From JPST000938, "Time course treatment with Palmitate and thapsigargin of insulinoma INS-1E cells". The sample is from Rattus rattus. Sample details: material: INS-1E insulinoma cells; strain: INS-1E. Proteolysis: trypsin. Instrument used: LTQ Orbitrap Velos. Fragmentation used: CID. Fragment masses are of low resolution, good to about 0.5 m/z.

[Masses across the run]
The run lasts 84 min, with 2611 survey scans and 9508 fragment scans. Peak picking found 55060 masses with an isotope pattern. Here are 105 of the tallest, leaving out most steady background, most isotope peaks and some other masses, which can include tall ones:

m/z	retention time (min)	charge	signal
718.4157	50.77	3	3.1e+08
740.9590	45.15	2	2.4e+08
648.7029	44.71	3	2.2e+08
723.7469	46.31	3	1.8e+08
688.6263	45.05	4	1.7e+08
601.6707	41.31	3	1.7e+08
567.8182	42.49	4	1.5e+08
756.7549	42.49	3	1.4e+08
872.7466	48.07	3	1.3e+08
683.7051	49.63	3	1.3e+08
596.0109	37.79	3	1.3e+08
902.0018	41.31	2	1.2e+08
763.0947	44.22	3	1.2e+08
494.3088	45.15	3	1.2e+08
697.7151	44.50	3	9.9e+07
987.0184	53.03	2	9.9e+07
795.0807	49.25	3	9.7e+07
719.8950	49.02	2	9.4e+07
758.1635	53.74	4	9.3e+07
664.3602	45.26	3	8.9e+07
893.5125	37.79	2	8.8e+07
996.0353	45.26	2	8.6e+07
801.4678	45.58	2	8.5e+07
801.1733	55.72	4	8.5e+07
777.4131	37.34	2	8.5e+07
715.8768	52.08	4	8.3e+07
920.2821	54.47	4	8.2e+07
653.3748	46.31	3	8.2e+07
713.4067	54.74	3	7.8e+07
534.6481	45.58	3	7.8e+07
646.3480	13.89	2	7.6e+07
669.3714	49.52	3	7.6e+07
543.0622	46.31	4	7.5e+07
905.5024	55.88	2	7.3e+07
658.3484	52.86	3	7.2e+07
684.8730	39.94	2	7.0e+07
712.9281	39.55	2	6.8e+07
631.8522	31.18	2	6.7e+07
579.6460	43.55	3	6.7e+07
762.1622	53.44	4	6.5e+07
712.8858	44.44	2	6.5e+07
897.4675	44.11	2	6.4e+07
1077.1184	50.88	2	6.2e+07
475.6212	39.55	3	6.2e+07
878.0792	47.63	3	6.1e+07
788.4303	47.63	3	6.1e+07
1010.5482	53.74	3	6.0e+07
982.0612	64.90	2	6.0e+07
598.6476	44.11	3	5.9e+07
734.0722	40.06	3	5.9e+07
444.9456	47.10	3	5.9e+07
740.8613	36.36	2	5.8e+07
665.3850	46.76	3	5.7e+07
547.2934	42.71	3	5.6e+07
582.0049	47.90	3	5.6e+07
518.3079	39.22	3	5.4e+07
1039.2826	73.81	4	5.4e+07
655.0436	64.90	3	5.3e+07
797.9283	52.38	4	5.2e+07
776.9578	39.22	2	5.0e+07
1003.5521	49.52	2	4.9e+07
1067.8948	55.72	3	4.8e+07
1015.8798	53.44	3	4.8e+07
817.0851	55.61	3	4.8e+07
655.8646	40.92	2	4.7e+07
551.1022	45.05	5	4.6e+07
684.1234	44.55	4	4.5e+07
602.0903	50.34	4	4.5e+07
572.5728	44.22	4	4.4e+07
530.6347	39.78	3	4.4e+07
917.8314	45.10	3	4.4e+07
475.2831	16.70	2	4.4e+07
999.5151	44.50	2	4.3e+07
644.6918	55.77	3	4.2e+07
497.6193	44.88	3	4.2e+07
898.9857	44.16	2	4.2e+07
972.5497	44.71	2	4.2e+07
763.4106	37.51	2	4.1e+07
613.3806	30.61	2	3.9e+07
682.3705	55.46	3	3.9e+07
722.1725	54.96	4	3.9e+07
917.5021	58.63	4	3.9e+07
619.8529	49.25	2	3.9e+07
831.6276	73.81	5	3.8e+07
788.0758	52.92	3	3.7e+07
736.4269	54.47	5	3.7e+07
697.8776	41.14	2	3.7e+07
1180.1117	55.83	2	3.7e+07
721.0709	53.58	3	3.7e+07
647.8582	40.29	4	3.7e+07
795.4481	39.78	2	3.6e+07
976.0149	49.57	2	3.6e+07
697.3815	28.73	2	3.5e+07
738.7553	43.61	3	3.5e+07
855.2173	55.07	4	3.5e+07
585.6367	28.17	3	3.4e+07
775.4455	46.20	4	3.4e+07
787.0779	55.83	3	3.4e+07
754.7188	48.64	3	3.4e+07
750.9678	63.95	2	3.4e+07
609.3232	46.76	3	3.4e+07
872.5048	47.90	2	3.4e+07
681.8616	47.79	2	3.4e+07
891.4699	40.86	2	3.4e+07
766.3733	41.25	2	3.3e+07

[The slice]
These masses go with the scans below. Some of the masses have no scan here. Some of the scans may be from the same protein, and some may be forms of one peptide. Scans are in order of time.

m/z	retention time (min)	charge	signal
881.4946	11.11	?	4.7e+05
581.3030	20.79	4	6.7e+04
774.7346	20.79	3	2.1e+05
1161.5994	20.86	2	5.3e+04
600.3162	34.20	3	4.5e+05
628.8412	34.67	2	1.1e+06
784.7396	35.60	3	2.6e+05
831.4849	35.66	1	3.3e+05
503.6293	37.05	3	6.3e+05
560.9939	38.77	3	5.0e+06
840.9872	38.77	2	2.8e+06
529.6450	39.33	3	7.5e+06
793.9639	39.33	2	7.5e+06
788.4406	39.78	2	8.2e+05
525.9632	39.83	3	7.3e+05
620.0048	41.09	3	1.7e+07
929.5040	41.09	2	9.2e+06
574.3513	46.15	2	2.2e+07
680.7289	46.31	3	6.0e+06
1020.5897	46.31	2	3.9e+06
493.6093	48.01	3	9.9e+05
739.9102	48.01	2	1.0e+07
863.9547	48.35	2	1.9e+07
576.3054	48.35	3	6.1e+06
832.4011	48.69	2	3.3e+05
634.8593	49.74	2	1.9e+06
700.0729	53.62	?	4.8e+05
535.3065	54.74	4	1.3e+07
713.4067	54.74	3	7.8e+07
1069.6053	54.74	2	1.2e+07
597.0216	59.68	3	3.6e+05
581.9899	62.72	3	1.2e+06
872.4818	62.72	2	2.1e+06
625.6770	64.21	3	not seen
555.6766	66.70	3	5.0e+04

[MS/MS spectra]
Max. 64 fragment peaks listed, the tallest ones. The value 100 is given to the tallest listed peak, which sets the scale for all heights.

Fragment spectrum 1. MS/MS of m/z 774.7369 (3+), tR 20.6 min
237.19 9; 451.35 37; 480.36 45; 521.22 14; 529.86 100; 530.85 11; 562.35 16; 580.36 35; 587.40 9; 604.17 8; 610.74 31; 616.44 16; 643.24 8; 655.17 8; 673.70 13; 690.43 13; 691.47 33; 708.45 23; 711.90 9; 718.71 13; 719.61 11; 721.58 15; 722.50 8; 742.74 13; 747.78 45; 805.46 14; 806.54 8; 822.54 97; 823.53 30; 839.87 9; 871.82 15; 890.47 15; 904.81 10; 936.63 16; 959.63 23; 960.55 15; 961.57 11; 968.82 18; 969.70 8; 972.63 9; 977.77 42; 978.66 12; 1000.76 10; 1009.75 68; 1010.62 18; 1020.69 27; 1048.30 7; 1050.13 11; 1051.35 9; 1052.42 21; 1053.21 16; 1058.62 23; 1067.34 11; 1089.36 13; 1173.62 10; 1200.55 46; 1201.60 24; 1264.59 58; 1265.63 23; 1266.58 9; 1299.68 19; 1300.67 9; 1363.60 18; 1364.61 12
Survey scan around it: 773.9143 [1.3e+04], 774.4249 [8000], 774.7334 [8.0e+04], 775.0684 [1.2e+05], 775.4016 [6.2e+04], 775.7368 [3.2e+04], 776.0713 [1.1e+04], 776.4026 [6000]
Possible peptides:
1. [Acetyl]-M[Oxidation]NGDQK[iTRAQ8plex]LDVHNQEK[iTRAQ8plex] (prob. 99%)
Source protein: Farnesyl pyrophosphate synthase (Fdps, P05369, Rattus norvegicus)
Fragment assignments: {"451.35": "y1", "480.36": "y5^2+", "529.86": "y6^2+", "562.35": "y2-H2O", "580.36": "y2", "587.40": "y7^2+", "604.17": "b5", "616.44": "y10^3+", "655.17": "y11^3+", "690.43": "y3-H2O", "708.45": "y3", "711.90": "y13^3+", "805.46": "y4-NH3", "806.54": "y4-NH3 isotope", "822.54": "y4", "823.53": "y4 isotope", "871.82": "b12^2+", "936.63": "b13^2+", "959.63": "y5", "960.55": "y5 isotope", "972.63": "y11-H2O^2+", "1009.75": "y12^2+", "1058.62": "y6", "1067.34": "y13^2+", "1173.62": "y7", "1264.59": "b8", "1265.63": "b8 isotope", "1363.60": "b9", "1364.61": "b9 isotope"}

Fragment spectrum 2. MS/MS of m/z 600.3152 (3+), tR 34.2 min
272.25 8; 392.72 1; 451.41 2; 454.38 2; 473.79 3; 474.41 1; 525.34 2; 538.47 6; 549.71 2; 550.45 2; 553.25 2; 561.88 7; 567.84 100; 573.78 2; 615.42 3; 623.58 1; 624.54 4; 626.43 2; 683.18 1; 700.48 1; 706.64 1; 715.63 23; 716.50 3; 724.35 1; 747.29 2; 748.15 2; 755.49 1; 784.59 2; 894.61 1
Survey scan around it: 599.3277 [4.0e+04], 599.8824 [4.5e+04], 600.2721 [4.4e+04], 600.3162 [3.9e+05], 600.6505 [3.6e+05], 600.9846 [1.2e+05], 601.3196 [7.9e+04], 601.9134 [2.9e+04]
Possible peptides:
1. [iTRAQ8plex]-EAGGAQPAPPC[Carbamidomethyl]ARGR (prob. 45%)
2. [iTRAQ8plex]-FPEEHAMDSK[iTRAQ8plex] (prob. 10%)
3. none of these (prob. 45%)
The fragments do not clearly separate these candidates.
Source protein: Gap junction protein (Gjd3, E9PTP3, Rattus norvegicus), if the peptide is right
Fragment assignments, taking the likeliest candidate: {"272.25": "y7^3+"}

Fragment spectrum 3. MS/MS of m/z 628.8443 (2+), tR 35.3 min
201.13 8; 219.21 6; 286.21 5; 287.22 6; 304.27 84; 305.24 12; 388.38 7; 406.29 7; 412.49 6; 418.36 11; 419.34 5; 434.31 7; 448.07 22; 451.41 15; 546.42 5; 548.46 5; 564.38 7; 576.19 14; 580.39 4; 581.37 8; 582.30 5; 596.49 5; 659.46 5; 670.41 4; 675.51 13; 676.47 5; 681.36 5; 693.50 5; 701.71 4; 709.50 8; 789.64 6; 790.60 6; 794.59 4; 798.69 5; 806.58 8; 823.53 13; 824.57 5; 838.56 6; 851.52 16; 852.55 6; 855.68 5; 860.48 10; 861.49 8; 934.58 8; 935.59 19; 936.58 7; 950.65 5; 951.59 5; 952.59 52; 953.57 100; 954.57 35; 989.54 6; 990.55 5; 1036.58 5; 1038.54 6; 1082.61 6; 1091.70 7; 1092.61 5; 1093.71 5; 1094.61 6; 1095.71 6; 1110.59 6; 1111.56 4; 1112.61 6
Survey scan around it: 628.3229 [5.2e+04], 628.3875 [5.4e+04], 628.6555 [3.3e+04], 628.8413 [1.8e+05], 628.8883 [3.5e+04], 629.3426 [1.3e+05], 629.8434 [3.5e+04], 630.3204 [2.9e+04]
Possible peptides:
1. [iTRAQ8plex]-TGLVYDER (prob. 99%)
Source protein: Protein deacetylase HDAC6 (Hdac6, A0A1L5YJQ7, Rattus norvegicus)
Fragment assignments: {"286.21": "y2-H2O", "287.22": "y2-NH3", "304.27": "y2", "406.29": "b1", "548.46": "a3", "564.38": "y4-H2O", "675.51": "b4", "676.47": "b4 isotope", "681.36": "y5", "794.59": "y6", "838.56": "b5", "851.52": "y7", "852.55": "y7 isotope", "935.59": "b6-H2O", "936.58": "b6-H2O isotope", "953.57": "b6", "954.57": "b6 isotope", "1082.61": "b7"}

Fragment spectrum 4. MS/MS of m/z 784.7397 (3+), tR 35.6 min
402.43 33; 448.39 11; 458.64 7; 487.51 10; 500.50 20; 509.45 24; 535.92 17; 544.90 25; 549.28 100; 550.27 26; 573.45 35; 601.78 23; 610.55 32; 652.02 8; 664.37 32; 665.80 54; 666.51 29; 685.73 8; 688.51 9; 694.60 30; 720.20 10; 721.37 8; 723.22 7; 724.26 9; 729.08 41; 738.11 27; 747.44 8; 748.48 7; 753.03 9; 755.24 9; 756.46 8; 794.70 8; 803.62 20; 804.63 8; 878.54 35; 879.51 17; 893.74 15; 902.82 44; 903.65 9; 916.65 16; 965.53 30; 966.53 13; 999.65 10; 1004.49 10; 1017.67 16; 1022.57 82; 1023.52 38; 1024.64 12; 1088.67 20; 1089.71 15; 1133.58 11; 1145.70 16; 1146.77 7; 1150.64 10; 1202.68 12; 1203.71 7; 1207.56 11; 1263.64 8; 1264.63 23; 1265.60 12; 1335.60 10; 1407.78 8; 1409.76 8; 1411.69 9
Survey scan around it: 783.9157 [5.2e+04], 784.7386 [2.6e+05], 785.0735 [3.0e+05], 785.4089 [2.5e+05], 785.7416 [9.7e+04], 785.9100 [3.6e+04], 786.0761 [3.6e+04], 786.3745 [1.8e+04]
Possible peptides:
1. [iTRAQ8plex]-RVQDLTAGGQGSLTDTGSER (prob. 99%)
Source protein: Taxilin alpha (Txlna, B2GV14, Rattus norvegicus)
Fragment assignments: {"402.43": "b4^2+", "448.39": "y4", "509.45": "b6^2+", "544.90": "b7^2+", "549.28": "y5", "550.27": "y5 isotope", "573.45": "b8^2+", "664.37": "y6", "665.80": "b10^2+", "688.51": "b3", "694.60": "b11^2+", "729.08": "b12-H2O^2+", "738.11": "b12^2+", "747.44": "y7-H2O", "794.70": "b13^2+", "803.62": "b4", "804.63": "b4 isotope", "878.54": "y8", "879.51": "y8 isotope", "893.74": "b15-H2O^2+", "902.82": "b15^2+", "916.65": "b5", "965.53": "y9", "966.53": "y9 isotope", "999.65": "b6-H2O", "1004.49": "y10-H2O", "1017.67": "b6", "1022.57": "y10", "1023.52": "y10 isotope", "1088.67": "b7", "1133.58": "y11-NH3", "1145.70": "b8", "1146.77": "b8 isotope", "1150.64": "y11", "1202.68": "b9", "1203.71": "b9 isotope", "1207.56": "y12", "1264.63": "y13", "1265.60": "y13 isotope", "1335.60": "y14"}

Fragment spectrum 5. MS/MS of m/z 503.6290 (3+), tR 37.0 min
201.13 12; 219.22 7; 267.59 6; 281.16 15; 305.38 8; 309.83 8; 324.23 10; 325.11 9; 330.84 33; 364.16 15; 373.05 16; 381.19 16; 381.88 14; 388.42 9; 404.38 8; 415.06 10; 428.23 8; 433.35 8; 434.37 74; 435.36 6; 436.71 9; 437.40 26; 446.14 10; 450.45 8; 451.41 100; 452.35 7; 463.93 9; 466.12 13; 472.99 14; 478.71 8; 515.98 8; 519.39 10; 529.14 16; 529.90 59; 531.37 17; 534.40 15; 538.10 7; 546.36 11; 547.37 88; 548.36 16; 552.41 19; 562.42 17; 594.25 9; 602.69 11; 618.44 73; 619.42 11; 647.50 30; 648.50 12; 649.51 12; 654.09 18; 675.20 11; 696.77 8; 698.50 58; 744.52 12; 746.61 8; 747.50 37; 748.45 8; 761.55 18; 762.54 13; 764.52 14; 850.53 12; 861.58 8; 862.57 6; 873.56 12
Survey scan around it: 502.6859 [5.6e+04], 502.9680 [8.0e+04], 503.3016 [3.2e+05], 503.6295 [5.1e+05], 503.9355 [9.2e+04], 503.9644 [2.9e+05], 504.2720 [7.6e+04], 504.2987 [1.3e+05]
Possible peptides:
1. [iTRAQ8plex]-M[Oxidation]AAAPQAPK[iTRAQ8plex] (prob. 45%)
2. none of these (prob. 55%)
Source protein: Ribonuclease P/MRP subunit p38 (Rpp38, A0A8I6ACC6, Rattus norvegicus), if the peptide is right
Fragment assignments: {"381.88": "b5^2+", "433.35": "y1-H2O", "434.37": "y1-NH3", "435.36": "y1-NH3 isotope", "451.41": "y1", "531.37": "y2-NH3", "594.25": "b3", "747.50": "y4", "748.45": "y4 isotope"}

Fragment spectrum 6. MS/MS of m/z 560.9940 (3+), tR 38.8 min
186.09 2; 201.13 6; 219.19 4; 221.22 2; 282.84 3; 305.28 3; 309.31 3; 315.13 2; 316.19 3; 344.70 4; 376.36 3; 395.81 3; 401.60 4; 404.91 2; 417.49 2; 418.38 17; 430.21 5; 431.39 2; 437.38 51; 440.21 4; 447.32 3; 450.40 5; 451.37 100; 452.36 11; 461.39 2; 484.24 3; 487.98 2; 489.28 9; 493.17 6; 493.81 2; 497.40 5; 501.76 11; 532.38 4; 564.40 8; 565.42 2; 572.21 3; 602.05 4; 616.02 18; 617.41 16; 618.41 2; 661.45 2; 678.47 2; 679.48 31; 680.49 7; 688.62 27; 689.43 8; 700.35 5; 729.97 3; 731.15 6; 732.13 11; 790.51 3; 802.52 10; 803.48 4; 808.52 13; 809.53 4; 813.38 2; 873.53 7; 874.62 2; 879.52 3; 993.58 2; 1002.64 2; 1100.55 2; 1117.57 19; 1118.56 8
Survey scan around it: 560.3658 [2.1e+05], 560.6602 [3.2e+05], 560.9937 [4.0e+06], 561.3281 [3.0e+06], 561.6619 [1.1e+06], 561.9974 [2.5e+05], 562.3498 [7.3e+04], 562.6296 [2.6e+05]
Possible peptides:
1. [iTRAQ8plex]-LQAANAEDIK[iTRAQ8plex] (prob. 99%)
Source protein: Nucleobindin-1 (Nucb1, Q63083, Rattus norvegicus)
Fragment assignments: {"282.84": "y2^2+", "418.38": "b1", "437.38": "b6^2+", "440.21": "y5^2+", "451.37": "y1", "452.36": "y1 isotope", "497.40": "y6^2+", "501.76": "b7^2+", "564.40": "y2", "565.42": "y2 isotope", "616.02": "b9^2+", "617.41": "b3", "618.41": "b3 isotope", "661.45": "y3-H2O", "679.48": "y3", "680.49": "y3 isotope", "688.62": "b4", "689.43": "b4 isotope", "790.51": "y4-H2O", "802.52": "b5", "803.48": "b5 isotope", "808.52": "y4", "809.53": "y4 isotope", "873.53": "b6", "874.62": "b6 isotope", "879.52": "y5", "993.58": "y6", "1002.64": "b7", "1100.55": "b8-NH3", "1117.57": "b8", "1118.56": "b8 isotope"}

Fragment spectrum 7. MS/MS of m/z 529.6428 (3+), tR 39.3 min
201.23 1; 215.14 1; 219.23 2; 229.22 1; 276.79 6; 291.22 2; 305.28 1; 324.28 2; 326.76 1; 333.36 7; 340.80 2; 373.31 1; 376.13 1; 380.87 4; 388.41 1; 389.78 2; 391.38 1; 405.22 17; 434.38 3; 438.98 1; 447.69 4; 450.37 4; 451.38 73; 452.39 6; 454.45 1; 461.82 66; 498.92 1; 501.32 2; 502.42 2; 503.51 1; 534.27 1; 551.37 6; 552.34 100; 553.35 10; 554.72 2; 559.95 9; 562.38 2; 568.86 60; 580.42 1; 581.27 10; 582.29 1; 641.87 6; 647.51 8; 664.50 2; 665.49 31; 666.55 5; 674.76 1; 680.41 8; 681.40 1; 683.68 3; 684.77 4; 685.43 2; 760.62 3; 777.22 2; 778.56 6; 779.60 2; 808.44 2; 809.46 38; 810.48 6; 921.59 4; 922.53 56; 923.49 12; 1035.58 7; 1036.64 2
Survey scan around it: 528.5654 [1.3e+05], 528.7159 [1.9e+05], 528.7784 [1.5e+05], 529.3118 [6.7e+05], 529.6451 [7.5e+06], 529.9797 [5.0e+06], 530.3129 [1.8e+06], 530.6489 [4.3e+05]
Possible peptides:
1. [iTRAQ8plex]-EM[Oxidation]VEIITK[iTRAQ8plex] (prob. 90%)
Source protein: Mitochondrial-processing peptidase subunit alpha (Pmpca, P20069, Rattus norvegicus)
Fragment assignments: {"276.79": "y2^2+", "333.36": "y3^2+", "380.87": "y4-H2O^2+", "389.78": "y4^2+", "405.22": "b4^2+", "451.38": "y1", "452.39": "y1 isotope", "461.82": "b5^2+", "552.34": "y2", "559.95": "b7-H2O^2+", "568.86": "b7^2+", "581.27": "b2", "582.29": "b2 isotope", "647.51": "y3-H2O", "665.49": "y3", "666.55": "y3 isotope", "680.41": "b3", "681.40": "b3 isotope", "760.62": "y4-H2O", "778.56": "y4", "779.60": "y4 isotope", "809.46": "b4", "810.48": "b4 isotope", "922.53": "b5", "923.49": "b5 isotope", "1035.58": "b6", "1036.64": "b6 isotope"}

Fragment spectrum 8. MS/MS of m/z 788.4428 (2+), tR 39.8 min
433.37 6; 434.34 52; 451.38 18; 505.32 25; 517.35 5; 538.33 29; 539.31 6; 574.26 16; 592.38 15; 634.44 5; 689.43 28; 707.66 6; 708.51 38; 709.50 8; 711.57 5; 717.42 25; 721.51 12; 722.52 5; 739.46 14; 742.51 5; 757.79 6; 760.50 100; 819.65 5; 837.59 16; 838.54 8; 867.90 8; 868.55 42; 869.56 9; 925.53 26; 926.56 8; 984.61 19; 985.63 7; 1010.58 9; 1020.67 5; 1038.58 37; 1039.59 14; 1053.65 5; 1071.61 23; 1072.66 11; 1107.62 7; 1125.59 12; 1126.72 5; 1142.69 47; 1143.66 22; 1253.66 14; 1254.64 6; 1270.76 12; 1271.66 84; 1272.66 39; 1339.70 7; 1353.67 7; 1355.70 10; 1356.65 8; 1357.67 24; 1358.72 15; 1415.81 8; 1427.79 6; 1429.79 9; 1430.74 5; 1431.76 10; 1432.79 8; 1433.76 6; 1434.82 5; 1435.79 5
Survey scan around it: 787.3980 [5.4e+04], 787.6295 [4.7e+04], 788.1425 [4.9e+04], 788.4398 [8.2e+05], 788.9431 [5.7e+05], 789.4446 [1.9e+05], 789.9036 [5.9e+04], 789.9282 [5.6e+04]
Possible peptides:
1. [iTRAQ8plex]-EASFEGISK[iTRAQ8plex] (prob. 99%)
Source protein: Xaa-Pro dipeptidase (Pepd, Q5I0D7, Rattus norvegicus)
Fragment assignments: {"433.37": "y1-H2O", "434.34": "b1", "451.38": "y1", "505.32": "b2", "538.33": "y2", "539.31": "y2 isotope", "574.26": "b3-H2O", "592.38": "b3", "634.44": "y3-NH3", "708.51": "y4", "709.50": "y4 isotope", "721.51": "b4-H2O", "722.52": "b4-H2O isotope", "739.46": "b4", "819.65": "y5-H2O", "837.59": "y5", "838.54": "y5 isotope", "868.55": "b5", "869.56": "b5 isotope", "925.53": "b6", "926.56": "b6 isotope", "984.61": "y6", "985.63": "y6 isotope", "1010.58": "a7", "1020.67": "b7-H2O", "1038.58": "b7", "1039.59": "b7 isotope", "1053.65": "y7-H2O", "1071.61": "y7", "1072.66": "y7 isotope", "1107.62": "b8-H2O", "1125.59": "b8", "1126.72": "b8 isotope", "1142.69": "y8", "1143.66": "y8 isotope"}

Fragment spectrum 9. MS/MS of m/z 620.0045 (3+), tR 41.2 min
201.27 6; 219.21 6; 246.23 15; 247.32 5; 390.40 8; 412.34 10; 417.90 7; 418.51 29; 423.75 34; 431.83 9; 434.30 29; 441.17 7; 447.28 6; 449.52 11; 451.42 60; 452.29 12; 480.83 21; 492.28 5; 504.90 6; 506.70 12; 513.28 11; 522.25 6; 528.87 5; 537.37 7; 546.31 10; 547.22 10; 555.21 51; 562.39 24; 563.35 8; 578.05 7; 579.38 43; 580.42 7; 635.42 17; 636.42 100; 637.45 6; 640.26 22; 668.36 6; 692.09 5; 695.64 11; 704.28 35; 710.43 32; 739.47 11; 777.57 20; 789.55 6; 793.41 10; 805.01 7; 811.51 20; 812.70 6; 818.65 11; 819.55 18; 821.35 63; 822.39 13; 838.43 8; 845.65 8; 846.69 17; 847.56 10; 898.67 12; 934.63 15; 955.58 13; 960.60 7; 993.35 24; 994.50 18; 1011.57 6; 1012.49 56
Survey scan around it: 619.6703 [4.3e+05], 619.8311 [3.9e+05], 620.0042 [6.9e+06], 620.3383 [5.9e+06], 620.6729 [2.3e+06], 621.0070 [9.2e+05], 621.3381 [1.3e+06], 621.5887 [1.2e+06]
Possible peptides:
1. [iTRAQ8plex]-EEFTSGGPLGQK[iTRAQ8plex] (prob. 90%)
Source protein: Platelet-activating factor acetylhydrolase IB subunit alpha (Pafah1b1, P63004, Rattus norvegicus)
Fragment assignments: {"423.75": "y5^2+", "434.30": "b1", "451.42": "y1", "480.83": "y7^2+", "506.70": "b7^2+", "546.31": "b8-H2O^2+ or b2-NH3", "555.21": "b8^2+", "562.39": "y2-NH3", "579.38": "y2", "580.42": "y2 isotope", "636.42": "y3", "637.45": "y3 isotope", "695.64": "b11-H2O^2+", "704.28": "b11^2+", "710.43": "b3", "793.41": "b4-H2O", "811.51": "b4", "812.70": "b4 isotope", "846.69": "y5", "847.56": "y5 isotope", "955.58": "b6", "960.60": "y7", "1012.49": "b7"}

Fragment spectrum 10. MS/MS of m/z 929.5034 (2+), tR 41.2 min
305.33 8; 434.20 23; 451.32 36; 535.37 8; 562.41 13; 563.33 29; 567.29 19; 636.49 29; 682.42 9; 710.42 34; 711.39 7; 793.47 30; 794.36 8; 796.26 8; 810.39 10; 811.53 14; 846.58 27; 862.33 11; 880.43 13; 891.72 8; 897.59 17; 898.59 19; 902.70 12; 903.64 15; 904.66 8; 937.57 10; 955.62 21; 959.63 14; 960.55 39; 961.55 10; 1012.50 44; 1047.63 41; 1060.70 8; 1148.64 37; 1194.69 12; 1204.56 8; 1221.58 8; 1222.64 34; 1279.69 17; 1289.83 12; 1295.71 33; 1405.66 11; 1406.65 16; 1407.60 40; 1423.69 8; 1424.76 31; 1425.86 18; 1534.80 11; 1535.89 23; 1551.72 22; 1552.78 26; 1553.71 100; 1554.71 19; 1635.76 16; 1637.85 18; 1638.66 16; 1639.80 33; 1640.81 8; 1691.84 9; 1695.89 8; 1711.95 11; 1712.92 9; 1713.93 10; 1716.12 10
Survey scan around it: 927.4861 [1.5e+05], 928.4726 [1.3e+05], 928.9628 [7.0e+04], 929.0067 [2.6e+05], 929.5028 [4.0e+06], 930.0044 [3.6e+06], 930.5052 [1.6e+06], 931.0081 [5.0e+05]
The same neutral mass as scan 9, in a different charge state and at about the same time. Shared peaks include that scan's b3, b4, b6, b7, y1, y3, y5 and y7.
Possible peptides:
1. [iTRAQ8plex]-EEFTSGGPLGQK[iTRAQ8plex] (prob. 90%)
Source protein: Platelet-activating factor acetylhydrolase IB subunit alpha (Pafah1b1, P63004, Rattus norvegicus)
Fragment assignments: {"434.20": "b1", "451.32": "y1", "535.37": "a2", "562.41": "y2-NH3", "563.33": "b2", "636.49": "y3", "682.42": "a3", "710.42": "b3", "711.39": "b3 isotope", "793.47": "b4-H2O", "794.36": "b4-H2O isotope", "811.53": "b4", "846.58": "y5", "880.43": "b5-H2O", "898.59": "b5", "903.64": "y6", "904.66": "y6 isotope", "955.62": "b6", "960.55": "y7", "961.55": "y7 isotope", "1012.50": "b7", "1047.63": "y8", "1148.64": "y9", "1194.69": "a9", "1204.56": "b9-H2O", "1222.64": "b9", "1279.69": "b10", "1295.71": "y10", "1407.60": "b11", "1424.76": "y11", "1425.86": "y11 isotope"}

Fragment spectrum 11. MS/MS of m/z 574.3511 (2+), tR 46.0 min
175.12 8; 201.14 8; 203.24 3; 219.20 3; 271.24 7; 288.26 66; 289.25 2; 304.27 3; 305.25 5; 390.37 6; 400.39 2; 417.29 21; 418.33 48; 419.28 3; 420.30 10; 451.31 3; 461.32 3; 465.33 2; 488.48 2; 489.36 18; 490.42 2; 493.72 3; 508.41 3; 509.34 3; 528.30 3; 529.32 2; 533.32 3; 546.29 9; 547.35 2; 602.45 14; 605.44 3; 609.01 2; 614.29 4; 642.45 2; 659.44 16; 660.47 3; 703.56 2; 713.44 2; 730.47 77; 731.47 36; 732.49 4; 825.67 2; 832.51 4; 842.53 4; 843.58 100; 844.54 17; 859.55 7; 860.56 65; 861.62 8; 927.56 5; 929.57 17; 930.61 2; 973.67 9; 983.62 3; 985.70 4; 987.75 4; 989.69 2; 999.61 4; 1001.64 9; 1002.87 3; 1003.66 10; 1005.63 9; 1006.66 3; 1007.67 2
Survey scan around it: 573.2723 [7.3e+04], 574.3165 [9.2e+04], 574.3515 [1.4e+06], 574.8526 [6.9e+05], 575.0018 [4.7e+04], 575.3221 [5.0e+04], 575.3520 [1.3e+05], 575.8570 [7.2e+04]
Possible peptides:
1. [iTRAQ8plex]-LALEELR (prob. 75%)
2. [iTRAQ8plex]-IAIEEIR (prob. 20%)
Leucine and isoleucine cannot be told apart here.
Source protein: E3 ubiquitin-protein ligase RING2 (Rnf2, Q4KLY4, Rattus norvegicus) (or a close relative)
Fragment assignments, taking the likeliest candidate: {"175.12": "y1", "271.24": "y2-NH3", "288.26": "y2", "390.37": "a1", "417.29": "y3", "418.33": "b1", "419.28": "b1 isotope", "461.32": "a2", "489.36": "b2", "490.42": "b2 isotope", "528.30": "y4-H2O", "546.29": "y4", "547.35": "y4 isotope", "602.45": "b3", "642.45": "y5-NH3", "659.44": "y5", "660.47": "y5 isotope", "730.47": "y6", "832.51": "a5", "842.53": "b5-H2O", "860.56": "b5", "861.62": "b5 isotope", "973.67": "b6"}

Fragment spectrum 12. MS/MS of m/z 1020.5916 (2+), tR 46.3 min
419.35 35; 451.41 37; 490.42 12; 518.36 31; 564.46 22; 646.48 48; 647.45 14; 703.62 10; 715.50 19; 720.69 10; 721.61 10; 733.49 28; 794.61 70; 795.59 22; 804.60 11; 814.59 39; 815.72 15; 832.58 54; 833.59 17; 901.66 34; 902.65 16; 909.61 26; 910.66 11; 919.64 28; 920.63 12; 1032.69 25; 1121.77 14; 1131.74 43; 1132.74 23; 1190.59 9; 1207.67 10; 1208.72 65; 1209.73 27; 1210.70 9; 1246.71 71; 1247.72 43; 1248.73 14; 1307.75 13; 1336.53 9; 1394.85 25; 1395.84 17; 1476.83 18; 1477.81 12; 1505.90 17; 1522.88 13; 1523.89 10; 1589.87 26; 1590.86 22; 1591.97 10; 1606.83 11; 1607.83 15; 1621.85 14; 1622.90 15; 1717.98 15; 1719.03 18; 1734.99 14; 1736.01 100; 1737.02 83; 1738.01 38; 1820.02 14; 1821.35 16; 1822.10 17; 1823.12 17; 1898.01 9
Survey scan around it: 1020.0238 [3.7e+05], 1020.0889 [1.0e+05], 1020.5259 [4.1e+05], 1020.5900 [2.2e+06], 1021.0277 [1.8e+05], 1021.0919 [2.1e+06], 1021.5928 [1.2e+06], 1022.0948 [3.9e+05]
Possible peptides:
1. [iTRAQ8plex]-NVQSVSIVDTELK[iTRAQ8plex] (prob. 99%)
Source protein: Pachytene checkpoint protein 2 homolog (Trip13, Q5XHZ9, Rattus norvegicus)
Fragment assignments: {"419.35": "b1", "451.41": "y1", "490.42": "a2", "518.36": "b2", "564.46": "y2", "646.48": "b3", "647.45": "b3 isotope", "715.50": "b4-H2O", "733.49": "b4", "794.61": "y4", "795.59": "y4 isotope", "804.60": "a5", "814.59": "b5-H2O", "815.72": "b5-H2O isotope", "832.58": "b5", "833.59": "b5 isotope", "901.66": "b6-H2O", "902.65": "b6-H2O isotope", "909.61": "y5", "910.66": "y5 isotope", "919.64": "b6", "920.63": "b6 isotope", "1032.69": "b7", "1121.77": "y7", "1131.74": "b8", "1132.74": "b8 isotope", "1208.72": "y8", "1209.73": "y8 isotope", "1246.71": "b9", "1247.72": "b9 isotope", "1307.75": "y9", "1394.85": "y10", "1395.84": "y10 isotope", "1476.83": "b11", "1477.81": "b11 isotope", "1505.90": "y11-NH3", "1522.88": "y11", "1523.89": "y11 isotope", "1589.87": "b12", "1590.86": "b12 isotope"}

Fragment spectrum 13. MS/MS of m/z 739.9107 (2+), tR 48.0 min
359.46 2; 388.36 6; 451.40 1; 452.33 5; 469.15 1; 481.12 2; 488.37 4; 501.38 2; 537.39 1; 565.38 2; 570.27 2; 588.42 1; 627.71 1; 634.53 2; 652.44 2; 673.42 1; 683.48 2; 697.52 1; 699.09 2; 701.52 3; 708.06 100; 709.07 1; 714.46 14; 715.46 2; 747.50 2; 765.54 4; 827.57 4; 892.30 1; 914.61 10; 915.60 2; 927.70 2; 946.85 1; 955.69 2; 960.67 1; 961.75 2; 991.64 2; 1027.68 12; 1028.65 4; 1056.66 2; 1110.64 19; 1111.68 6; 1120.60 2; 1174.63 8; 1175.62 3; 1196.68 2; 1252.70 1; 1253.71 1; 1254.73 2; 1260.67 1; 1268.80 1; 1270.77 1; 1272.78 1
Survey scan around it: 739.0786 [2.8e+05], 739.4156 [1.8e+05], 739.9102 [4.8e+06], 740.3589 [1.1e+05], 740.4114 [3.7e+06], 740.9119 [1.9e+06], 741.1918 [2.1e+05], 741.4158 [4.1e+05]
Possible peptides:
1. [iTRAQ8plex]-M[Oxidation]LSLPEELAR (prob. 99%)
Source protein: [Pyruvate dehydrogenase [acetyl-transferring]]-phosphatase 1, mitochondrial (Pdp1, O88483, Rattus norvegicus)
Fragment assignments: {"359.46": "y3", "452.33": "b1", "488.37": "y4", "714.46": "y6", "715.46": "y6 isotope", "765.54": "b4", "827.57": "y7", "914.61": "y8", "915.60": "y8 isotope", "991.64": "b6", "1027.68": "y9", "1028.65": "y9 isotope", "1120.60": "b7"}

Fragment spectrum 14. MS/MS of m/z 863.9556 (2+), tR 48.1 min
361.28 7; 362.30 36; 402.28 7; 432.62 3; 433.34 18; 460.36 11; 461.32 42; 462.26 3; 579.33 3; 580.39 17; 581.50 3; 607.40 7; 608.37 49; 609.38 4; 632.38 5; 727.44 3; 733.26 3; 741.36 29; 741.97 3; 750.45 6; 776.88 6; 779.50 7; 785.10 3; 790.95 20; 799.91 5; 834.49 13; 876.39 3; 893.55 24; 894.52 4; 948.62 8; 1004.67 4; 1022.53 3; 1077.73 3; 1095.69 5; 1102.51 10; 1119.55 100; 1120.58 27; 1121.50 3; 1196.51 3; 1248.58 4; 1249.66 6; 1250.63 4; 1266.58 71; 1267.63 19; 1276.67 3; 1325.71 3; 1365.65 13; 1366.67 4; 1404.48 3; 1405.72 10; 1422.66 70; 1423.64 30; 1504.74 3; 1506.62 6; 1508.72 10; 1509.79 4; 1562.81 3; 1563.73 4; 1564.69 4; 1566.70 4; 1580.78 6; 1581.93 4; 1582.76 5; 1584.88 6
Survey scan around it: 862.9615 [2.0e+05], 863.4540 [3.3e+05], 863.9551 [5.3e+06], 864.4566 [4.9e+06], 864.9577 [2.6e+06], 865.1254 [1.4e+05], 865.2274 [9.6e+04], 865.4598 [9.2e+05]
Possible peptides:
1. [iTRAQ8plex]-GVFPENFTERVQ (prob. 99%)
Source protein: Myc box-dependent-interacting protein 1 (Bin1, O08839, Rattus norvegicus)
Fragment assignments: {"362.30": "b1", "402.28": "y3", "433.34": "a2", "461.32": "b2", "462.26": "b2 isotope", "580.39": "a3", "608.37": "b3", "609.38": "b3 isotope", "632.38": "y5", "741.36": "b10^2+", "779.50": "y6", "790.95": "b11^2+", "834.49": "b5", "876.39": "y7-NH3", "893.55": "y7", "894.52": "y7 isotope", "948.62": "b6", "1022.53": "y8", "1077.73": "b7-H2O", "1095.69": "b7", "1102.51": "y9-NH3", "1119.55": "y9", "1120.58": "y9 isotope", "1196.51": "b8", "1248.58": "y10-H2O", "1249.66": "y10-NH3", "1250.63": "y10-NH3 isotope", "1266.58": "y10", "1267.63": "y10 isotope", "1325.71": "b9", "1365.65": "y11", "1366.67": "y11 isotope", "1562.81": "b11-H2O", "1580.78": "b11", "1581.93": "b11 isotope"}

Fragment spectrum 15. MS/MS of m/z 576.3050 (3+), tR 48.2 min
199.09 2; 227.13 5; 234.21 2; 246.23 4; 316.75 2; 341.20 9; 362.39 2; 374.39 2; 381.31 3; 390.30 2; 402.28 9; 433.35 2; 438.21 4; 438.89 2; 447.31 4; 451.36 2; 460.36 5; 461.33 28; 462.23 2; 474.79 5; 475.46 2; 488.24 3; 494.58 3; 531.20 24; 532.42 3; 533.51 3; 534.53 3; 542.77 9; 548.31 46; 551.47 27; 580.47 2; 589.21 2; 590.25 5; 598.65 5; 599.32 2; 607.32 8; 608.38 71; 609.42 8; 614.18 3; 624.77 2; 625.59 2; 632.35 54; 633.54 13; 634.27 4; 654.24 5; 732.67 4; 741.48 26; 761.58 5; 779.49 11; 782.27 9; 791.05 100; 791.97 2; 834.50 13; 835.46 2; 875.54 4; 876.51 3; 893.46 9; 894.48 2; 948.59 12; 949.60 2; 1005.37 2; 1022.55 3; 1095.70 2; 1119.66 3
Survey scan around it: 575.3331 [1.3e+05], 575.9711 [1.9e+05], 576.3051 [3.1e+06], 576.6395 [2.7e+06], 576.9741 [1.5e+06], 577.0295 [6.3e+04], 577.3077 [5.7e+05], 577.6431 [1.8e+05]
Same neutral mass as scan 14, in a different charge state and at about the same time. The peaks in common include scan 14's b10^2+, b11^2+, y3, y5, y6, y7, y8 and y9.
Possible peptides:
1. [iTRAQ8plex]-GVFPENFTERVQ (prob. 99%)
Source protein: Myc box-dependent-interacting protein 1 (Bin1, O08839, Rattus norvegicus)
Fragment assignments: {"246.23": "y2", "316.75": "y5^2+", "390.30": "y6^2+", "402.28": "y3", "433.35": "a2", "438.21": "y7-H2O^2+", "447.31": "y7^2+", "461.33": "b2", "462.23": "b2 isotope", "474.79": "b6^2+", "531.20": "y4", "548.31": "b7^2+", "551.47": "y9-H2O^2+", "580.47": "a3", "608.38": "b3", "609.42": "b3 isotope", "632.35": "y5", "633.54": "y5 isotope", "741.48": "b10^2+", "779.49": "y6", "782.27": "b11-H2O^2+ or b11-NH3^2+", "791.05": "b11^2+", "834.50": "b5", "835.46": "b5 isotope", "893.46": "y7", "894.48": "y7 isotope", "948.59": "b6", "949.60": "b6 isotope", "1022.55": "y8", "1119.66": "y9"}

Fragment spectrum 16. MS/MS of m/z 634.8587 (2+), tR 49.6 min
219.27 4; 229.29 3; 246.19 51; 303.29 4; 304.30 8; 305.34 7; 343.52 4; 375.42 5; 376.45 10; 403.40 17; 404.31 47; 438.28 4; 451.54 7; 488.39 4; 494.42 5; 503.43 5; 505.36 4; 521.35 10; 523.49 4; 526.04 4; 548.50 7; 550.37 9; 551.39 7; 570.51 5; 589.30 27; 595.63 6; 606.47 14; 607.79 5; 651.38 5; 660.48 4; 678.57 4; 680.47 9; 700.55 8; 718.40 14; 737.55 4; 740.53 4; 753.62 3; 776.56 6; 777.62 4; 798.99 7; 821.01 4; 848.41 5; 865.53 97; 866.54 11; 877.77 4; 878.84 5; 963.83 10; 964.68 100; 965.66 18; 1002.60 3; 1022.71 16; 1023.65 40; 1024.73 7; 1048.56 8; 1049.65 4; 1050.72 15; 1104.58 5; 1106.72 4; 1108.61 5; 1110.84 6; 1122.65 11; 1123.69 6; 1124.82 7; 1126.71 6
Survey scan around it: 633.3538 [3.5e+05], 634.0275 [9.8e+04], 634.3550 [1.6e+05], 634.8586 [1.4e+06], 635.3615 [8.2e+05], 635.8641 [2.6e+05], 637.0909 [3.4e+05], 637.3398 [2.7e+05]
Possible peptides:
1. [iTRAQ8plex]-VFETLEAR (prob. 90%)
Source protein: Nuclear factor NF-kappa-B p105 subunit (Nfkb1, Q63369, Rattus norvegicus)
Fragment assignments: {"246.19": "y2", "375.42": "y3", "376.45": "a1", "404.31": "b1", "488.39": "y4", "523.49": "a2", "589.30": "y5", "680.47": "b3", "718.40": "y6", "848.41": "y7-NH3", "865.53": "y7", "866.54": "y7 isotope", "1023.65": "b6", "1024.73": "b6 isotope"}

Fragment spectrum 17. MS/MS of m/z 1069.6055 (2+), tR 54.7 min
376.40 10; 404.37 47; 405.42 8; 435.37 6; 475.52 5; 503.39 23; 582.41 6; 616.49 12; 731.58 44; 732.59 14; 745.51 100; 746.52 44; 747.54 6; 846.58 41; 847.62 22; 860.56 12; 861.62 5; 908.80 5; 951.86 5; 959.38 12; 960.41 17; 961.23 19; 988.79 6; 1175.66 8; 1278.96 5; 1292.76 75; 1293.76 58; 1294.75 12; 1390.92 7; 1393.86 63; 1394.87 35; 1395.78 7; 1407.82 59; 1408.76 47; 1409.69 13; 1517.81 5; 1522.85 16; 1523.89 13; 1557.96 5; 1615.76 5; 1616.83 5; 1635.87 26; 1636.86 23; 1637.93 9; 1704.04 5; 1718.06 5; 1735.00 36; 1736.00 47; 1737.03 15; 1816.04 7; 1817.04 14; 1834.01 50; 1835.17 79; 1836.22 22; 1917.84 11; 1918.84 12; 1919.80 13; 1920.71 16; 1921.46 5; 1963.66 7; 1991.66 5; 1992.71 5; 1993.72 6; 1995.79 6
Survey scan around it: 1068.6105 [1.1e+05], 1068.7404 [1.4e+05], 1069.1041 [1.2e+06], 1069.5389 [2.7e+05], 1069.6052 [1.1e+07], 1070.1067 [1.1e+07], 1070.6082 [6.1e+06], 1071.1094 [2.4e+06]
Possible peptides:
1. [iTRAQ8plex]-VVLDDK[iTRAQ8plex]DYFLFR (prob. 99%)
Source protein: 10 kDa heat shock protein, mitochondrial (Hspe1, P26772, Rattus norvegicus)
Fragment assignments: {"376.40": "a1", "404.37": "b1", "405.42": "b1 isotope", "435.37": "y3", "475.52": "a2", "503.39": "b2", "582.41": "y4", "616.49": "b3", "731.58": "b4", "732.59": "b4 isotope", "745.51": "y5", "746.52": "y5 isotope", "846.58": "b5", "847.62": "b5 isotope", "860.56": "y6", "861.62": "y6 isotope", "1278.96": "b6", "1292.76": "y7", "1293.76": "y7 isotope", "1390.92": "y8-NH3", "1393.86": "b7", "1394.87": "b7 isotope", "1407.82": "y8", "1408.76": "y8 isotope", "1522.85": "y9", "1523.89": "y9 isotope", "1635.87": "y10", "1636.86": "y10 isotope", "1704.04": "b9", "1718.06": "y11-NH3", "1735.00": "y11", "1736.00": "y11 isotope", "1817.04": "b10"}

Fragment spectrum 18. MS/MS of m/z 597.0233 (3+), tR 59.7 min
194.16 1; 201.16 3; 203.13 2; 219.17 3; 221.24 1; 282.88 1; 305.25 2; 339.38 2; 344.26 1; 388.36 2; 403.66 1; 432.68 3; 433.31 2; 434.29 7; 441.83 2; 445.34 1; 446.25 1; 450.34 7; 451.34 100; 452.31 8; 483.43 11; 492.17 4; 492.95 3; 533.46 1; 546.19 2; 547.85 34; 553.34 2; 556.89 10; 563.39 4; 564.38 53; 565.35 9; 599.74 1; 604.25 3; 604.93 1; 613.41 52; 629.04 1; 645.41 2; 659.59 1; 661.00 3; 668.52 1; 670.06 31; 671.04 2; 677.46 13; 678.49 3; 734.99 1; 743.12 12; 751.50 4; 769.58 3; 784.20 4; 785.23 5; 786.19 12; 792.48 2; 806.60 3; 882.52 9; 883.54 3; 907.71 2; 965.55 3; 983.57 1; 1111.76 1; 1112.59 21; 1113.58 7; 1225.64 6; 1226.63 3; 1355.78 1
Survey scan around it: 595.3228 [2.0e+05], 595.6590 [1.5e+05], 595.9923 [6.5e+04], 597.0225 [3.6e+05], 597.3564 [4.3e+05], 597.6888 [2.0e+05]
Possible peptides:
1. [iTRAQ8plex]-EFSTLTELLK[iTRAQ8plex] (prob. 99%)
Source protein: Zinc finger ZZ-type and EF-hand domain containing 1 (Zzef1, D3ZG78, Rattus norvegicus)
Fragment assignments: {"432.68": "b5-H2O^2+", "434.29": "b1", "441.83": "b5^2+", "451.34": "y1", "452.31": "y1 isotope", "483.43": "b6-H2O^2+", "547.85": "b7-H2O^2+", "556.89": "b7^2+", "563.39": "b2-H2O", "564.38": "y2", "565.35": "y2 isotope", "613.41": "b8^2+", "661.00": "b9-H2O^2+", "670.06": "b9^2+", "677.46": "y3", "751.50": "b4-H2O", "769.58": "b4", "806.60": "y4", "882.52": "b5", "883.54": "b5 isotope", "907.71": "y5", "965.55": "b6-H2O", "983.57": "b6", "1112.59": "b7", "1113.58": "b7 isotope", "1225.64": "b8", "1226.63": "b8 isotope", "1355.78": "y9"}

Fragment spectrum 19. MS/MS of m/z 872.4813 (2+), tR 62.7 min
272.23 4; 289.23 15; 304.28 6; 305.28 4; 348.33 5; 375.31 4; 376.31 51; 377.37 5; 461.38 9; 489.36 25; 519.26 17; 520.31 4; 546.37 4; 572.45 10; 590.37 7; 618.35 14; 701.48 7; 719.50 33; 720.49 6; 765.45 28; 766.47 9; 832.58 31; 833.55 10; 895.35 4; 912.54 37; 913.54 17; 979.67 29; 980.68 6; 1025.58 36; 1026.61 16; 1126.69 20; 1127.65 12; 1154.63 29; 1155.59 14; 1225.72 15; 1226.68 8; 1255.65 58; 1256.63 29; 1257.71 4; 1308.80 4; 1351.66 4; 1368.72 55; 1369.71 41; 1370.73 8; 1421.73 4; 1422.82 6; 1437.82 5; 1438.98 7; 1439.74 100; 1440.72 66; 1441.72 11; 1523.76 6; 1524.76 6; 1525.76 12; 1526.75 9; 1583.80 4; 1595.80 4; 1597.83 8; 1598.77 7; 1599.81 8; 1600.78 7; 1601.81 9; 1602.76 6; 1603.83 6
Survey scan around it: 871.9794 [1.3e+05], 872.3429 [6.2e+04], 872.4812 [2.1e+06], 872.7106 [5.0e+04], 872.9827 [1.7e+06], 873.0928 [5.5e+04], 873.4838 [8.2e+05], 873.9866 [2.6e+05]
Possible peptides:
1. [iTRAQ8plex]-ALTELFFVTENR (prob. 99%)
Source protein: Zinc finger ZZ-type and EF-hand domain containing 1 (Zzef1, D3ZG78, Rattus norvegicus)
Fragment assignments: {"272.23": "y2-NH3", "289.23": "y2", "348.33": "a1", "376.31": "b1", "377.37": "b1 isotope", "461.38": "a2", "489.36": "b2", "519.26": "y4", "520.31": "y4 isotope", "572.45": "b3-H2O", "590.37": "b3", "618.35": "y5", "701.48": "b4-H2O", "719.50": "b4", "720.49": "b4 isotope", "765.45": "y6", "766.47": "y6 isotope", "832.58": "b5", "833.55": "b5 isotope", "912.54": "y7", "913.54": "y7 isotope", "979.67": "b6", "980.68": "b6 isotope", "1025.58": "y8", "1026.61": "y8 isotope", "1126.69": "b7", "1127.65": "b7 isotope", "1154.63": "y9", "1155.59": "y9 isotope", "1225.72": "b8", "1226.68": "b8 isotope", "1255.65": "y10", "1256.63": "y10 isotope", "1308.80": "b9-H2O", "1351.66": "y11-NH3", "1368.72": "y11", "1369.71": "y11 isotope", "1437.82": "b10-H2O"}

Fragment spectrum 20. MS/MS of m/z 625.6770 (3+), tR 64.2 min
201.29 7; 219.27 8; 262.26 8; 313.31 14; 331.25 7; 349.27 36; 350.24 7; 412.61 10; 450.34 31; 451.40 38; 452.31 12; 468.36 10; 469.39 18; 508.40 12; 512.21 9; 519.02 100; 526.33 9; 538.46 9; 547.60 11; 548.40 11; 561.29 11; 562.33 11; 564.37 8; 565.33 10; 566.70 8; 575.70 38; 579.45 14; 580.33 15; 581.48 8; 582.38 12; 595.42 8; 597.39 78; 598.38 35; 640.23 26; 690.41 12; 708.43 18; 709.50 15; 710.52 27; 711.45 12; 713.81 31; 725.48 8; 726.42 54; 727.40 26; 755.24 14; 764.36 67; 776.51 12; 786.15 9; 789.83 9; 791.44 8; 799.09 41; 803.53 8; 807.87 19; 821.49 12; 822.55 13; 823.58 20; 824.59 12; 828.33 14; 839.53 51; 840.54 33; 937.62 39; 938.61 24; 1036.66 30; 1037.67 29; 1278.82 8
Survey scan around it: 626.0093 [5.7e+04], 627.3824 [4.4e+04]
Possible peptides:
1. [iTRAQ8plex]-YELLNVLEFTSSR (prob. 99%)
Source protein: Phospholipid-transporting ATPase (Atp8a1, A6JDA0, Rattus norvegicus)
Fragment assignments: {"262.26": "y2", "331.25": "y3-H2O", "349.27": "y3", "350.24": "y3 isotope", "450.34": "y4", "468.36": "b1", "519.02": "b6^2+", "566.70": "b7-H2O^2+", "575.70": "b7^2+", "579.45": "b2-H2O or y5-H2O", "580.33": "y5-NH3 or b2-NH3", "597.39": "y5 or b2", "640.23": "y11^2+ or b8^2+", "708.43": "y6-H2O", "710.52": "b3", "711.45": "b3 isotope", "713.81": "b9^2+", "726.42": "y6", "727.40": "y6 isotope", "755.24": "b10-H2O^2+", "764.36": "b10^2+", "807.87": "b11^2+", "821.49": "y7-H2O", "823.58": "b4", "824.59": "b4 isotope", "839.53": "y7", "840.54": "y7 isotope", "937.62": "b5", "1036.66": "b6"}

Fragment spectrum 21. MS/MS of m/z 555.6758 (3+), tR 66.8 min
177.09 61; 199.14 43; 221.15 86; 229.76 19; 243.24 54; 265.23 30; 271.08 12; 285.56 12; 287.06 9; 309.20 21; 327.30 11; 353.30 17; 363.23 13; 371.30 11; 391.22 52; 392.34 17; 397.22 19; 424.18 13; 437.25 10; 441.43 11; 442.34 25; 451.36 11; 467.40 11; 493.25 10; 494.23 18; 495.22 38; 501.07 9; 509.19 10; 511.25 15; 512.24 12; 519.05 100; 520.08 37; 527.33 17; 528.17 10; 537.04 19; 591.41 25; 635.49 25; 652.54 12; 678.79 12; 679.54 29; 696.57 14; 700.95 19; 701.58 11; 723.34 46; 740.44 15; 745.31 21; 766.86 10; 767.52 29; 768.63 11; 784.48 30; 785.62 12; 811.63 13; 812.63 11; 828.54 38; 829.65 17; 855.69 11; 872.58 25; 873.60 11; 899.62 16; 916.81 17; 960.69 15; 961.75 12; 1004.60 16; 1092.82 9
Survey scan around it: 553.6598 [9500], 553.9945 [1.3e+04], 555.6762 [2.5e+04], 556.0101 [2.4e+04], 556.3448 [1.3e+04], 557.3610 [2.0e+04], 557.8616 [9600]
Possible peptides:
1. [iTRAQ8plex]-HVGALTQLVGPLR (prob. 35%)
2. none of these (prob. 65%)
Source protein: Coiled-coil domain containing 157 (Ccdc157, A0ABK0LQI7, Rattus norvegicus), if the peptide is right
Fragment assignments: {"424.18": "y4-H2O"}

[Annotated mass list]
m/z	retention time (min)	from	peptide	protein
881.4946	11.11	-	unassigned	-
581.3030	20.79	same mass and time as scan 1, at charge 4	[Acetyl]-M[Oxidation]NGDQK[iTRAQ8plex]LDVHNQEK[iTRAQ8plex]	Fdps
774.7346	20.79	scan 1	[Acetyl]-M[Oxidation]NGDQK[iTRAQ8plex]LDVHNQEK[iTRAQ8plex]	Fdps
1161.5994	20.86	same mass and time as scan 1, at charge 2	[Acetyl]-M[Oxidation]NGDQK[iTRAQ8plex]LDVHNQEK[iTRAQ8plex]	Fdps
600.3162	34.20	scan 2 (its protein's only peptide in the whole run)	[iTRAQ8plex]-EAGGAQPAPPC[Carbamidomethyl]ARGR (only a guess)	Gjd3, if the peptide is right (rests on one peptide)
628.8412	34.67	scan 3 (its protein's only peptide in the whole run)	[iTRAQ8plex]-TGLVYDER	Hdac6 (rests on one peptide)
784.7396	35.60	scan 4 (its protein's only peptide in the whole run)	[iTRAQ8plex]-RVQDLTAGGQGSLTDTGSER	Txlna (rests on one peptide)
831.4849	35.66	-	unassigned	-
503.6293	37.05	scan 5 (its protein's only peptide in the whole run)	[iTRAQ8plex]-M[Oxidation]AAAPQAPK[iTRAQ8plex] (only a guess)	Rpp38, if the peptide is right (rests on one peptide)
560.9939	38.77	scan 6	[iTRAQ8plex]-LQAANAEDIK[iTRAQ8plex]	Nucb1
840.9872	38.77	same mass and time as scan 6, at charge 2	[iTRAQ8plex]-LQAANAEDIK[iTRAQ8plex]	Nucb1
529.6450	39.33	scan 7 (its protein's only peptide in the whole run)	[iTRAQ8plex]-EM[Oxidation]VEIITK[iTRAQ8plex]	Pmpca (rests on one peptide)
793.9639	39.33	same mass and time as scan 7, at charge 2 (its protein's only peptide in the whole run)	[iTRAQ8plex]-EM[Oxidation]VEIITK[iTRAQ8plex]	Pmpca (rests on one peptide)
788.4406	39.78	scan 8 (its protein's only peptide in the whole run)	[iTRAQ8plex]-EASFEGISK[iTRAQ8plex]	Pepd (rests on one peptide)
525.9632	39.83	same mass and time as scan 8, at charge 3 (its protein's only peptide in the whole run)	[iTRAQ8plex]-EASFEGISK[iTRAQ8plex]	Pepd (rests on one peptide)
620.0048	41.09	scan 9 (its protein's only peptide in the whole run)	[iTRAQ8plex]-EEFTSGGPLGQK[iTRAQ8plex]	Pafah1b1 (rests on one peptide)
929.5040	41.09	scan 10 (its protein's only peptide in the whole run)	[iTRAQ8plex]-EEFTSGGPLGQK[iTRAQ8plex]	Pafah1b1 (rests on one peptide)
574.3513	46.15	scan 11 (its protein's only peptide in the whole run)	[iTRAQ8plex]-LALEELR (I or L uncertain)	Rnf2 (or a close relative) (rests on one peptide)
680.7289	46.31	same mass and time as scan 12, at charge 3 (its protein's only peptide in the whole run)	[iTRAQ8plex]-NVQSVSIVDTELK[iTRAQ8plex]	Trip13 (rests on one peptide)
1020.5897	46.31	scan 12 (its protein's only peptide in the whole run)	[iTRAQ8plex]-NVQSVSIVDTELK[iTRAQ8plex]	Trip13 (rests on one peptide)
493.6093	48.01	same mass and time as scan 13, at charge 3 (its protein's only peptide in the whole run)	[iTRAQ8plex]-M[Oxidation]LSLPEELAR	Pdp1 (rests on one peptide)
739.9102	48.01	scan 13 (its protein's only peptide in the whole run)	[iTRAQ8plex]-M[Oxidation]LSLPEELAR	Pdp1 (rests on one peptide)
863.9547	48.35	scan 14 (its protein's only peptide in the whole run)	[iTRAQ8plex]-GVFPENFTERVQ	Bin1 (rests on one peptide)
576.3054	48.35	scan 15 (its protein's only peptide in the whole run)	[iTRAQ8plex]-GVFPENFTERVQ	Bin1 (rests on one peptide)
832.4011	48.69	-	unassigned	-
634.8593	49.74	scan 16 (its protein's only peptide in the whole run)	[iTRAQ8plex]-VFETLEAR	Nfkb1 (rests on one peptide)
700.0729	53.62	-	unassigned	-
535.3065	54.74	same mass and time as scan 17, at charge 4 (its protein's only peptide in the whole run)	[iTRAQ8plex]-VVLDDK[iTRAQ8plex]DYFLFR	Hspe1 (rests on one peptide)
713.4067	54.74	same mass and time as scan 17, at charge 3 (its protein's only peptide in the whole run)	[iTRAQ8plex]-VVLDDK[iTRAQ8plex]DYFLFR	Hspe1 (rests on one peptide)
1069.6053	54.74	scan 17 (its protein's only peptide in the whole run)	[iTRAQ8plex]-VVLDDK[iTRAQ8plex]DYFLFR	Hspe1 (rests on one peptide)
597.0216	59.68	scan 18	[iTRAQ8plex]-EFSTLTELLK[iTRAQ8plex]	Zzef1
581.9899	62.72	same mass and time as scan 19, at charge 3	[iTRAQ8plex]-ALTELFFVTENR	Zzef1
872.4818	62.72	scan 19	[iTRAQ8plex]-ALTELFFVTENR	Zzef1
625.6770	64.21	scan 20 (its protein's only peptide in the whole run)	[iTRAQ8plex]-YELLNVLEFTSSR	Atp8a1 (rests on one peptide)
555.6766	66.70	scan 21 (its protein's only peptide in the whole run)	[iTRAQ8plex]-HVGALTQLVGPLR (only a guess)	Ccdc157, if the peptide is right (rests on one peptide)

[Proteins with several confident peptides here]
- Scans 18 and 19: 2 peptides of Zinc finger ZZ-type and EF-hand domain containing 1 (Zzef1, D3ZG78, Rattus norvegicus). These scans cover residues 1057-1066 and 2902-2913 of its 2965 residues.